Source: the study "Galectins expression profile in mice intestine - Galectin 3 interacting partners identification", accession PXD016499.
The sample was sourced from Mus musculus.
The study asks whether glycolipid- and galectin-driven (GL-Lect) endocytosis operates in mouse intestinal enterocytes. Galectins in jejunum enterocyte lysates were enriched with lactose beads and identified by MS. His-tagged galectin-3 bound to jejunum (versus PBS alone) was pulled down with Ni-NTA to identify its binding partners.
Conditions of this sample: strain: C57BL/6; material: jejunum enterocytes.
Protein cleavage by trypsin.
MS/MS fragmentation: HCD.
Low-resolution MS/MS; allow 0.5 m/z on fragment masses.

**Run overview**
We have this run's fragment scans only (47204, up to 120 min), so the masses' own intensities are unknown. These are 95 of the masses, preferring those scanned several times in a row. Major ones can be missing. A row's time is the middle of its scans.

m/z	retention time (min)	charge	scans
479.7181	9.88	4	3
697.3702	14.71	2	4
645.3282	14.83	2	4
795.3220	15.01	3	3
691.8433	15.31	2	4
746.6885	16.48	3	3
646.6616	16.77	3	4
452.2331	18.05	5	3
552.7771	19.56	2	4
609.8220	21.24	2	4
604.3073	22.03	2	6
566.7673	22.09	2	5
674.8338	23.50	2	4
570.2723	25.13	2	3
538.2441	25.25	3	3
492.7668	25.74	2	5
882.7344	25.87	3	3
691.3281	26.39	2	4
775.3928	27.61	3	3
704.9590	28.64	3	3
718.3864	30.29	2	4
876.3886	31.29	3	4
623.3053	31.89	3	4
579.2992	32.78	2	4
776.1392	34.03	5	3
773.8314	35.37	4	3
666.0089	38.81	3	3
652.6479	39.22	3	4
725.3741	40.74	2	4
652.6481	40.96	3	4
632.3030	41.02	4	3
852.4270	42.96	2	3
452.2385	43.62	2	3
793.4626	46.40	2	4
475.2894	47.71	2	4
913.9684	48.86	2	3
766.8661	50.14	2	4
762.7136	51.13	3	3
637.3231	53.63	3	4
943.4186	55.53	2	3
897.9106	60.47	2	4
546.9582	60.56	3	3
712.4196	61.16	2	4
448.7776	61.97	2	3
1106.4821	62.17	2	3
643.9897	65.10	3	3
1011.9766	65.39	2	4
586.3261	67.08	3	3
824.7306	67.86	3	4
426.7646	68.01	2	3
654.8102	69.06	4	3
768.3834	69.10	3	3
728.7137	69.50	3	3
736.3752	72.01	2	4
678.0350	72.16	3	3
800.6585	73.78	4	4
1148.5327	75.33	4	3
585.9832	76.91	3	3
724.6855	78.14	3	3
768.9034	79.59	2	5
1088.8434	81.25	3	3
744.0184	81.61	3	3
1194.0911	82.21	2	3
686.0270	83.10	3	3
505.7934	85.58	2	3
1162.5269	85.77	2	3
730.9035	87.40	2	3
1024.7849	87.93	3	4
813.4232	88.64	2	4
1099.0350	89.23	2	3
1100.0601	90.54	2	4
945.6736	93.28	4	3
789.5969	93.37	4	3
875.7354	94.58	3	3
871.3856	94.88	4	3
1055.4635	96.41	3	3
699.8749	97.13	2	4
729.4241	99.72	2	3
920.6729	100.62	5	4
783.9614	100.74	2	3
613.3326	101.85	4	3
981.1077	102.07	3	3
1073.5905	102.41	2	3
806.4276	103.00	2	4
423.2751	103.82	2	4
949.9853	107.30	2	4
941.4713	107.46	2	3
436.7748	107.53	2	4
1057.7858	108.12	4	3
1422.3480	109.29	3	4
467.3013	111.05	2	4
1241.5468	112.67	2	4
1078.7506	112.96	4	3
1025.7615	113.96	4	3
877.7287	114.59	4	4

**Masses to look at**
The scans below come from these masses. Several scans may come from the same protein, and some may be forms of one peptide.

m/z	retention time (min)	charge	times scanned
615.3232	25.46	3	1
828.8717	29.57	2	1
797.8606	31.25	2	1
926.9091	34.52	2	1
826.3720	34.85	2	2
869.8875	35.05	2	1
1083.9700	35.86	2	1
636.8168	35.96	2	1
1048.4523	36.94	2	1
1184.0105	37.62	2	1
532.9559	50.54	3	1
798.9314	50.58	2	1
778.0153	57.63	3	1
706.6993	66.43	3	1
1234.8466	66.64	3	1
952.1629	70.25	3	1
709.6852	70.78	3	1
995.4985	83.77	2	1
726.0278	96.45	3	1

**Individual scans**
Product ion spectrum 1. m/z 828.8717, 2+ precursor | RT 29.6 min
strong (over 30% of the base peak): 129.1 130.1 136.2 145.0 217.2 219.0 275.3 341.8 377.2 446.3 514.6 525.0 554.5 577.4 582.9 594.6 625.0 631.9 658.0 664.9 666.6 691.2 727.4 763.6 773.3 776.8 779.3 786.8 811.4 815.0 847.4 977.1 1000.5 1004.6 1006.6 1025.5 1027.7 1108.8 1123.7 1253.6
Top hit: MSGEEAEIRFCEQK, 0.90
From: ATP-dependent RNA helicase A (Dhx9, O70133)
Peaks accounted for: {"129.1": "y1-H2O", "219.0": "b2", "275.3": "y2", "763.6": "y13++", "847.4": "b8", "1123.7": "y9", "1253.6": "b11"}

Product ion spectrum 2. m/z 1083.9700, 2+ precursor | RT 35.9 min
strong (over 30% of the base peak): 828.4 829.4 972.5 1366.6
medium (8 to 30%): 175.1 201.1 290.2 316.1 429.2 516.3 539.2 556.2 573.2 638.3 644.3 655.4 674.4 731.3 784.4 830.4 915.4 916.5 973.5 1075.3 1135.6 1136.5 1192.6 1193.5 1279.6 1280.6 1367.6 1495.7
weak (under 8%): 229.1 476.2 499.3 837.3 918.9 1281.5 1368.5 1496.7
Top hit: AENNSGVESSGYGSPGPTWDR, 0.99
From: a variant or close relative of ATP-dependent RNA helicase A (Dhx9, O70133)
Peaks accounted for: {"175.1": "y1", "201.1": "b2", "290.2": "y2", "429.2": "b4", "476.2": "y3", "499.3": "b5-NH3", "516.3": "b5", "556.2": "b6-NH3", "573.2": "b6", "644.3": "a7", "655.4": "b7-NH3", "674.4": "y5", "731.3": "y6", "784.4": "b8-NH3", "828.4": "y7", "829.4": "y7 isotope", "915.4": "y8", "916.5": "y8 isotope", "972.5": "y9", "973.5": "y9 isotope", "1135.6": "y10", "1136.5": "y10 isotope", "1192.6": "y11", "1193.5": "y11 isotope", "1279.6": "y12", "1280.6": "y12 isotope", "1366.6": "y13", "1367.6": "y13 isotope", "1495.7": "y14", "1496.7": "y14 isotope"}

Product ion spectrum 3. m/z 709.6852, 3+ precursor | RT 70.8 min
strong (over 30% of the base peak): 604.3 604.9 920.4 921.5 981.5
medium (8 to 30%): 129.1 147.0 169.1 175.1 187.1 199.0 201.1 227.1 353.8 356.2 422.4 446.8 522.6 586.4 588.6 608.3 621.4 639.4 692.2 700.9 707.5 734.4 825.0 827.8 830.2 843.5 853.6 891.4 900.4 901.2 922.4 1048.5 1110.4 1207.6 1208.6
Top hit: MREFGIADPEEIMWFKK, 0.99
From: Peroxisomal acyl-coenzyme A oxidase 1 (Acox1, Q9R0H0)
Peaks accounted for: {"129.1": "y1-H2O", "147.0": "y1", "422.4": "y3", "604.3": "y9++", "608.3": "y4", "621.4": "b5", "734.4": "b6", "853.6": "b14++", "920.4": "b8 or y15++", "981.5": "y7", "1110.4": "y8", "1207.6": "y9", "1208.6": "y9 isotope"}

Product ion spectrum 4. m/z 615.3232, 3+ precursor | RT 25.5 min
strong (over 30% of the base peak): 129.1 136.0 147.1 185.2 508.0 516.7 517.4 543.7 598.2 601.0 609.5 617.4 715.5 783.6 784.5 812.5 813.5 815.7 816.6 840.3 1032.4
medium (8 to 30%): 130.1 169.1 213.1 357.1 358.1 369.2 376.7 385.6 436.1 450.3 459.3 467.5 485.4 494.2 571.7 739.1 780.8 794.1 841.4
Top hit: EEQRKVFDPVPDGVTK, 0.90
From: ATP-dependent RNA helicase A (Dhx9, O70133)
Peaks accounted for: {"129.1": "y1-H2O", "147.1": "y1", "369.2": "b3-H2O", "385.6": "b6++", "459.3": "b7++", "508.0": "b8-H2O++", "516.7": "b8++", "609.5": "prec-H2O+++", "715.5": "y7", "812.5": "y8", "1032.4": "b8"}

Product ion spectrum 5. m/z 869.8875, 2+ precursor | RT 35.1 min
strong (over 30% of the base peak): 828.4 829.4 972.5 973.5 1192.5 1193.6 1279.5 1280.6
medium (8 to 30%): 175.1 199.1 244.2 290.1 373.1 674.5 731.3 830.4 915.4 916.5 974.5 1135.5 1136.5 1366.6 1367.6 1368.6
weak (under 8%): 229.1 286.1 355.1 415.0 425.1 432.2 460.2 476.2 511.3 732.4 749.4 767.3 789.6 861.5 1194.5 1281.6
Compared with scan 2, the neutral mass is about 428.16 Da lighter. The peaks in common include scan 2's y6, y7, y8, y9, y10, y11, y12 and y13.
Top hit: SGVESSGYGSPGPTWDR, 0.99
From: ATP-dependent RNA helicase A (Dhx9, O70133)
Peaks accounted for: {"175.1": "y1", "244.2": "b3", "290.1": "y2", "355.1": "b4-H2O", "373.1": "b4", "432.2": "a5", "460.2": "b5", "476.2": "y3", "674.5": "y5", "731.3": "y6", "732.4": "y6 isotope", "749.4": "b8-H2O", "767.3": "b8", "828.4": "y7", "829.4": "y7 isotope", "915.4": "y8", "972.5": "y9", "973.5": "y9 isotope", "1135.5": "y10", "1136.5": "y10 isotope", "1192.5": "y11", "1279.5": "y12", "1280.6": "y12 isotope", "1366.6": "y13", "1367.6": "y13 isotope"}

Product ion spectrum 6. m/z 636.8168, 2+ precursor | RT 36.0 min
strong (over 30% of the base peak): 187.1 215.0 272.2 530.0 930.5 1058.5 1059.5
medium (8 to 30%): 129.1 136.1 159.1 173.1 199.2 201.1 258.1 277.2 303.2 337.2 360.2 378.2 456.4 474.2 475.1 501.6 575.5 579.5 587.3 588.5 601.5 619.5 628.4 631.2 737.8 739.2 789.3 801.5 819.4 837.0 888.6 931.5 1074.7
Top hit: DVGAETLLHSCK, 0.90
From: Cytosolic non-specific dipeptidase (Cndp2, Q9D1A2)
Peaks accounted for: {"129.1": "y1-H2O", "187.1": "a2", "215.0": "b2", "272.2": "b3", "337.2": "y3", "474.2": "y4", "530.0": "y10++", "579.5": "y11++", "587.3": "y5", "801.5": "y7", "930.5": "y8", "931.5": "y8 isotope", "1058.5": "y10", "1059.5": "y10 isotope"}

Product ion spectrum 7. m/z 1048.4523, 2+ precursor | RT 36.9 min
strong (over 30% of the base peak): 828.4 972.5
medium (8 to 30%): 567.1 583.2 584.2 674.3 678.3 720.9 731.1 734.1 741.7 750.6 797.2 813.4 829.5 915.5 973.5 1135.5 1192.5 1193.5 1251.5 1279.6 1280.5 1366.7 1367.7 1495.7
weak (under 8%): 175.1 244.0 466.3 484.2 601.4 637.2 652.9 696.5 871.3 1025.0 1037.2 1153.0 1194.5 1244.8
Against scan 2, this peptide measures about 71.04 Da lighter. Shared peaks include that scan's y7, y8, y9, y10, y11, y12, y13 and y14.
Top hit: ENNSGVESSGYGSPGPTWDR, 0.99
From: ATP-dependent RNA helicase A (Dhx9, O70133)
Peaks accounted for: {"175.1": "y1", "244.0": "b2", "484.2": "b5-H2O", "583.2": "b6-H2O", "584.2": "b6-NH3", "601.4": "b6", "674.3": "y5", "828.4": "y7", "829.5": "y7 isotope", "915.5": "y8", "972.5": "y9", "973.5": "y9 isotope", "1135.5": "y10", "1192.5": "y11", "1193.5": "y11 isotope", "1251.5": "b13-NH3", "1279.6": "y12", "1280.5": "y12 isotope", "1366.7": "y13", "1367.7": "y13 isotope", "1495.7": "y14"}

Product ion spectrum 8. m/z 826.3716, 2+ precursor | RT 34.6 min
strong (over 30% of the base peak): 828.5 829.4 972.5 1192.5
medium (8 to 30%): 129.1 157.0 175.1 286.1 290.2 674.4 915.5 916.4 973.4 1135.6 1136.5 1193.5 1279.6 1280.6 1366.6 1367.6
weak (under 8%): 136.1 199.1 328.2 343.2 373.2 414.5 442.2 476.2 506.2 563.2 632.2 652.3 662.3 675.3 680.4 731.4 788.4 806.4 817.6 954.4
Compared with scan 5, this peptide measures about 87.03 Da lighter. Recurring here: scan 5's y6, y7, y8, y9, y10, y11, y12 and y13. Shifted by that mass: scan 5's b3 to 157.0 (b2 here), b4 to 286.1 (b3 here), b5 to 373.2 (b4 here), b8 to 680.4 (b7 here).
Top hit: GVESSGYGSPGPTWDR, 0.99
From: ATP-dependent RNA helicase A (Dhx9, O70133)
Peaks accounted for: {"129.1": "a2", "136.1": "immonium Y", "157.0": "b2", "175.1": "y1", "286.1": "b3", "290.2": "y2", "373.2": "b4", "442.2": "b5-H2O", "476.2": "y3", "652.3": "a7", "662.3": "b7-H2O", "674.4": "y5", "675.3": "y5 isotope", "680.4": "b7", "731.4": "y6", "806.4": "b9-H2O", "817.6": "prec-H2O++", "828.5": "y7", "829.4": "y7 isotope", "915.5": "y8", "916.4": "y8 isotope", "954.4": "y9-H2O", "972.5": "y9", "973.4": "y9 isotope", "1135.6": "y10", "1136.5": "y10 isotope", "1192.5": "y11", "1193.5": "y11 isotope", "1279.6": "y12", "1280.6": "y12 isotope", "1366.6": "y13", "1367.6": "y13 isotope"}

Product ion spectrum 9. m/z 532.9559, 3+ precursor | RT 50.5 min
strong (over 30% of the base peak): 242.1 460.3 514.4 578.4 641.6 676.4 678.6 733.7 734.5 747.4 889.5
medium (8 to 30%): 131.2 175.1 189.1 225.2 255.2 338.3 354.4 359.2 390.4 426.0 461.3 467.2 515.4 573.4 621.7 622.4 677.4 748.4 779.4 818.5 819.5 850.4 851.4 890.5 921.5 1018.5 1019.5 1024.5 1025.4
Top hit: LQISHEAAACITALR, 0.90
From: a variant or close relative of ATP-dependent RNA helicase A (Dhx9, O70133)
Peaks accounted for: {"175.1": "y1", "225.2": "b2-NH3", "242.1": "b2", "338.3": "b3-NH3", "359.2": "y3", "390.4": "b7++", "426.0": "b8++", "460.3": "y4", "573.4": "y5", "578.4": "y11++", "621.7": "y12++", "676.4": "y6", "677.4": "y6 isotope", "678.6": "y13++", "747.4": "y7", "748.4": "y7 isotope", "779.4": "b7", "818.5": "y8", "819.5": "y8 isotope", "850.4": "b8", "851.4": "b8 isotope", "889.5": "y9", "890.5": "y9 isotope", "921.5": "b9", "1018.5": "y10", "1019.5": "y10 isotope", "1024.5": "b10", "1025.4": "b10 isotope"}

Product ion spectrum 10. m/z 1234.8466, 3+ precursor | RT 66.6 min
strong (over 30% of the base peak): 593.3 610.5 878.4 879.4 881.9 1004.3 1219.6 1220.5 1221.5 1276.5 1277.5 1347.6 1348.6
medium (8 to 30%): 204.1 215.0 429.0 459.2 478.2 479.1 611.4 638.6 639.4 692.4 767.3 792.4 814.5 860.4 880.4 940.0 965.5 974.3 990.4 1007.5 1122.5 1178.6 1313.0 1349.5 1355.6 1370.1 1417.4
Top hit: VDVDEYDENKFVDEEDGGDGQAGPDEGEVDSCLR, 0.90
From: Actin-related protein 2/3 complex subunit 5 (Arpc5, Q9CPW4)
Peaks accounted for: {"215.0": "b2 or b4++", "478.2": "y4", "593.3": "y5", "610.5": "y11++", "692.4": "y6", "860.4": "y8-H2O", "878.4": "y8", "965.5": "b8", "1007.5": "y9", "1122.5": "y10", "1178.6": "b21++", "1219.6": "y11", "1220.5": "y11 isotope", "1276.5": "y12", "1277.5": "y12 isotope", "1313.0": "y25++", "1347.6": "y13"}

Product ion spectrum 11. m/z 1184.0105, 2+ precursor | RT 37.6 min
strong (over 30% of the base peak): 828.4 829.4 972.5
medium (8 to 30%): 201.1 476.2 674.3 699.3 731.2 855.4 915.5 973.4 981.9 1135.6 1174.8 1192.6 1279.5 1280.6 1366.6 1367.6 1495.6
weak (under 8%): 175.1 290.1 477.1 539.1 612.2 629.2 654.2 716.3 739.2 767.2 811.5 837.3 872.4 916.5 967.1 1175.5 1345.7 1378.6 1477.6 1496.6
Compared with scan 2, this peptide measures about 200.08 Da heavier. Recurring here: scan 2's y7, y8, y9, y10, y11, y12, y13 and y14. Shifted by that mass: scan 2's b4 to 629.2 (b6 here), b5 to 716.3 (b7 here).
Top hit: AEAENNSGVESSGYGSPGPTWDR, 0.99
From: a variant or close relative of ATP-dependent RNA helicase A (Dhx9, O70133)
Peaks accounted for: {"175.1": "y1", "201.1": "b2", "290.1": "y2", "476.2": "y3", "612.2": "b6-NH3", "629.2": "b6", "674.3": "y5", "699.3": "b7-NH3", "716.3": "b7", "731.2": "y6", "739.2": "y14-H2O++", "828.4": "y7", "829.4": "y7 isotope", "855.4": "b9-NH3", "872.4": "b9", "915.5": "y8", "916.5": "y8 isotope", "972.5": "y9", "1135.6": "y10", "1174.8": "prec-H2O++", "1192.6": "y11", "1279.5": "y12", "1280.6": "y12 isotope", "1366.6": "y13", "1367.6": "y13 isotope", "1378.6": "b14-NH3", "1477.6": "y14-H2O", "1495.6": "y14", "1496.6": "y14 isotope"}

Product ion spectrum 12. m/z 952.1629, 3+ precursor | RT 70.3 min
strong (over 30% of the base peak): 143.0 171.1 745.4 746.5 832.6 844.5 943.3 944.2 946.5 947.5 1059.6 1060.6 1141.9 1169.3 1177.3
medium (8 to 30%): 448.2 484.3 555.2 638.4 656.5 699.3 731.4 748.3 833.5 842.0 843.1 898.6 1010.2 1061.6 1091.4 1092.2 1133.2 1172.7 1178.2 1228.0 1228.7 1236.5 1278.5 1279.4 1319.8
Top hit: GLETTATYDPKTQEFILNSPTVTSIK, 0.99
From: Peroxisomal acyl-coenzyme A oxidase 1 (Acox1, Q9R0H0)
Peaks accounted for: {"143.0": "a2", "171.1": "b2", "448.2": "y4", "484.3": "b5-H2O", "745.4": "y7", "746.5": "y7 isotope", "832.6": "y8", "833.5": "y8 isotope", "842.0": "b15++", "898.6": "b16++", "946.5": "y9", "947.5": "y9 isotope", "1059.6": "y10", "1060.6": "y10 isotope", "1091.4": "y19++", "1141.9": "y20++", "1172.7": "y11", "1177.3": "y21++", "1228.0": "y22++", "1278.5": "y23++ or b12", "1319.8": "y12"}

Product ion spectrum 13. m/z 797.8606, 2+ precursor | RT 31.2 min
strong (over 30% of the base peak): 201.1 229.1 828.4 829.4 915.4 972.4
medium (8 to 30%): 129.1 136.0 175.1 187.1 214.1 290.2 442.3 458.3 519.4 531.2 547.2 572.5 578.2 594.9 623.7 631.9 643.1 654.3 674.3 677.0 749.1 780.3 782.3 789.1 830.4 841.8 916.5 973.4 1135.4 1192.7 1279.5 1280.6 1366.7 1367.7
Compared with scan 8, this peptide measures about 57.02 Da lighter. Recurring here: scan 8's y5, y7, y8, y9, y10, y11, y12 and y13. Moved by the same mass: scan 8's b3 to 229.1 (b2 here).
Top hit: VESSGYGSPGPTWDR, 0.99
From: ATP-dependent RNA helicase A (Dhx9, O70133)
Peaks accounted for: {"136.0": "immonium Y", "175.1": "y1", "201.1": "a2", "229.1": "b2", "290.2": "y2", "442.3": "b5-H2O", "458.3": "y8++", "674.3": "y5", "789.1": "prec-H2O++", "828.4": "y7", "829.4": "y7 isotope", "915.4": "y8", "916.5": "y8 isotope", "972.4": "y9", "973.4": "y9 isotope", "1135.4": "y10", "1192.7": "y11", "1279.5": "y12", "1280.6": "y12 isotope", "1366.7": "y13", "1367.7": "y13 isotope"}

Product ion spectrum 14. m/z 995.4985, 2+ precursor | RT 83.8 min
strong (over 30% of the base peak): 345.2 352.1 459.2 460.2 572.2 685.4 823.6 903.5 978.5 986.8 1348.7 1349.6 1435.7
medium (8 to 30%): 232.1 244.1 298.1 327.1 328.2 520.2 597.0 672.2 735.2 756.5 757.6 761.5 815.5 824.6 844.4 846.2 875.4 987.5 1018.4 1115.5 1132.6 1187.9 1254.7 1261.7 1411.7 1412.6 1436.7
Top hit: QDTPLSSENDFALINIGR, 0.99
From: Myotubularin-related protein 11 (Mtmr11, Q3V1L6)
Peaks accounted for: {"232.1": "y2", "244.1": "b2", "327.1": "b3-H2O", "345.2": "y3", "459.2": "y4", "460.2": "y4 isotope", "572.2": "y5", "685.4": "y6", "756.5": "y7", "757.6": "y7 isotope", "823.6": "y15++", "903.5": "y8", "986.8": "prec-H2O++", "1018.4": "y9", "1115.5": "y10-NH3", "1132.6": "y10", "1261.7": "y11", "1348.7": "y12", "1349.6": "y12 isotope", "1435.7": "y13", "1436.7": "y13 isotope"}

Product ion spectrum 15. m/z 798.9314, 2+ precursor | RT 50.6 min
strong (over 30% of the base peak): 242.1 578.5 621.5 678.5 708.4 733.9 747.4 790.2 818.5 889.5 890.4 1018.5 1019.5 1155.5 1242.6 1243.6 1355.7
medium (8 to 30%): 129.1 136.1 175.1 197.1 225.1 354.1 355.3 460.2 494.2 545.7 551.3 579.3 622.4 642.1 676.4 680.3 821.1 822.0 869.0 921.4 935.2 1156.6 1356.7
The same neutral mass as scan 9, at another charge and at about the same time. The peaks in common include scan 9's y4, y6, y7, y8, y9, y10, y11++ and y13++.
Top hit: LQISHEAAACITALR, 0.90
From: a variant or close relative of ATP-dependent RNA helicase A (Dhx9, O70133)
Peaks accounted for: {"175.1": "y1", "225.1": "b2-NH3", "242.1": "b2", "355.3": "b3", "460.2": "y4", "551.3": "a5", "578.5": "y11++", "676.4": "y6", "678.5": "y13++", "680.3": "a6", "708.4": "b6", "747.4": "y7", "790.2": "prec-H2O++", "818.5": "y8", "889.5": "y9", "890.4": "y9 isotope", "921.4": "b9", "1018.5": "y10", "1019.5": "y10 isotope", "1155.5": "y11", "1156.6": "y11 isotope", "1242.6": "y12", "1243.6": "y12 isotope", "1355.7": "y13", "1356.7": "y13 isotope"}

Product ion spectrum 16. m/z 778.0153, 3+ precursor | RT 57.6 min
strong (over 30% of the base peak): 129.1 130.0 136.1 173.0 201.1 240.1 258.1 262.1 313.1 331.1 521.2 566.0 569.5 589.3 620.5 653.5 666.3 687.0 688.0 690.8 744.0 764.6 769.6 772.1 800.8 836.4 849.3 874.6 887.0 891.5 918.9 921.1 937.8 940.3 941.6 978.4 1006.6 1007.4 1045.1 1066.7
Top hit: EQISQFLNPGYDPEHCPDSR, 0.90
From: Myotubularin-related protein 11 (Mtmr11, Q3V1L6)
Peaks accounted for: {"136.1": "immonium Y", "258.1": "b2", "262.1": "y2", "687.0": "y12++", "744.0": "y13++", "772.1": "prec-H2O+++", "800.8": "y14++ or b14-H2O++", "937.8": "y16++", "940.3": "y8", "978.4": "b17++"}

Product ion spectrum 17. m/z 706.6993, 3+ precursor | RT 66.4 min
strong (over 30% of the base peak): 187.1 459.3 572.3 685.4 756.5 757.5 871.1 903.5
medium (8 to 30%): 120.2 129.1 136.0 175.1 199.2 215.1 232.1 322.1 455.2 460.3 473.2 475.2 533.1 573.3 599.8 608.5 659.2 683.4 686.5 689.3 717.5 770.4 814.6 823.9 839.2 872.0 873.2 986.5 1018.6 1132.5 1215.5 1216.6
Relative to scan 14, the neutral mass is about 128.09 Da heavier. Shared peaks include scan 14's y4, y5, y6, y7, y8, y9, y10 and y15++.
Top hit: KQDTPLSSENDFALINIGR, 0.99
From: Myotubularin-related protein 11 (Mtmr11, Q3V1L6)
Peaks accounted for: {"129.1": "b2++", "175.1": "y1", "215.1": "y2-NH3", "232.1": "y2", "455.2": "b4-H2O", "459.3": "y4", "460.3": "y4 isotope", "473.2": "b4", "572.3": "y5", "573.3": "y5 isotope", "608.5": "b11++", "683.4": "b6", "685.4": "y6", "686.5": "y6 isotope", "717.5": "b13++", "756.5": "y7", "757.5": "y7 isotope", "770.4": "b7", "814.6": "y15-H2O++", "823.9": "y15++", "903.5": "y8", "986.5": "b9", "1018.6": "y9", "1132.5": "y10", "1215.5": "b11", "1216.6": "b11 isotope"}

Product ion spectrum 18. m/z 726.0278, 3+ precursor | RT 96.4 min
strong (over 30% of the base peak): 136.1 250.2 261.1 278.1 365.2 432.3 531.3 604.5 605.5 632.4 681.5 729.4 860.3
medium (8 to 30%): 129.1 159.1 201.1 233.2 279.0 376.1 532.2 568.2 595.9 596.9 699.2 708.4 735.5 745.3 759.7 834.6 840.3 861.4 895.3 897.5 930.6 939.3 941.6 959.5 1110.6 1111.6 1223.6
Top hit: QQQSLMVPGPPSSMWLFSR, 0.90
From: Myotubularin-related protein 11 (Mtmr11, Q3V1L6)
Peaks accounted for: {"129.1": "b2++", "159.1": "immonium W", "568.2": "b5-NH3", "604.5": "y10++", "681.5": "y12++", "699.2": "b6-NH3", "708.4": "y5", "895.3": "b8-NH3", "1110.6": "y9"}

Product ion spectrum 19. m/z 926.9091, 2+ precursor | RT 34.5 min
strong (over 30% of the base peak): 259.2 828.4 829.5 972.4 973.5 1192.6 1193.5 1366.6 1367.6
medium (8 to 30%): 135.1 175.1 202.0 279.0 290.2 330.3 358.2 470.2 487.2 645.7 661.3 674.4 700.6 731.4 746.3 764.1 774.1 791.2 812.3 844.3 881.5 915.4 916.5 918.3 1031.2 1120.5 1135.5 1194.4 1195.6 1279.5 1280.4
Relative to scan 5, the neutral mass is about 114.04 Da heavier. Shared peaks include that scan's y6, y7, y8, y9, y10, y11, y12 and y13. Shifted by that mass: that scan's b3 to 358.2 (b4 here), b4 to 487.2 (b5 here), b8 to 881.5 (b9 here).
Top hit: NSGVESSGYGSPGPTWDR, 0.99
From: ATP-dependent RNA helicase A (Dhx9, O70133)
Peaks accounted for: {"175.1": "y1", "202.0": "b2", "259.2": "b3", "290.2": "y2", "330.3": "a4", "358.2": "b4", "470.2": "b5-NH3", "487.2": "b5", "661.3": "b7", "674.4": "y5", "731.4": "y6", "828.4": "y7", "829.5": "y7 isotope", "881.5": "b9", "915.4": "y8", "916.5": "y8 isotope", "972.4": "y9", "973.5": "y9 isotope", "1135.5": "y10", "1192.6": "y11", "1193.5": "y11 isotope", "1279.5": "y12", "1366.6": "y13", "1367.6": "y13 isotope"}

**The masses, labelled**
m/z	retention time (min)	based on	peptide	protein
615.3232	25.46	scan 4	EEQRKVFDPVPDGVTK	Dhx9
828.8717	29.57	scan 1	MSGEEAEIRFCEQK	Dhx9
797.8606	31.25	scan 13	VESSGYGSPGPTWDR	Dhx9
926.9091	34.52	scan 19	NSGVESSGYGSPGPTWDR	Dhx9
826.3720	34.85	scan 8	GVESSGYGSPGPTWDR	Dhx9
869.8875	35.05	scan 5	SGVESSGYGSPGPTWDR	Dhx9
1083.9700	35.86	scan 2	AENNSGVESSGYGSPGPTWDR	a variant or close relative of Dhx9
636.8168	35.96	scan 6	DVGAETLLHSCK	Cndp2
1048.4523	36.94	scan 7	ENNSGVESSGYGSPGPTWDR	Dhx9
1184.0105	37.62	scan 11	AEAENNSGVESSGYGSPGPTWDR	a variant or close relative of Dhx9
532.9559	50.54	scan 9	LQISHEAAACITALR	a variant or close relative of Dhx9
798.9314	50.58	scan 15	LQISHEAAACITALR	a variant or close relative of Dhx9
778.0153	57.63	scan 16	EQISQFLNPGYDPEHCPDSR	Mtmr11
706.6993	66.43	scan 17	KQDTPLSSENDFALINIGR	Mtmr11
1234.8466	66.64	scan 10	VDVDEYDENKFVDEEDGGDGQAGPDEGEVDSCLR	Arpc5
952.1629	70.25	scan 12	GLETTATYDPKTQEFILNSPTVTSIK	Acox1
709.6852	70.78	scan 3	MREFGIADPEEIMWFKK	Acox1
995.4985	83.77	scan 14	QDTPLSSENDFALINIGR	Mtmr11
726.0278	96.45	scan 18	QQQSLMVPGPPSSMWLFSR	Mtmr11

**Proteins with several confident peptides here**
- Scans 1, 2, 4, 5, 7, 8, 9, 11, 13, 15 and 19: 10 peptides of ATP-dependent RNA helicase A (Dhx9, O70133) or of its close relatives.
- Scans 3 and 12: 2 peptides of Peroxisomal acyl-coenzyme A oxidase 1 (Acox1, Q9R0H0). These scans cover residues 74-90 and 149-174 of its 661 residues.
- Scans 14, 16, 17 and 18: 4 peptides of Myotubularin-related protein 11 (Mtmr11, Q3V1L6). These scans cover residues 92-110, 530-549 and 553-571 of its 700 residues.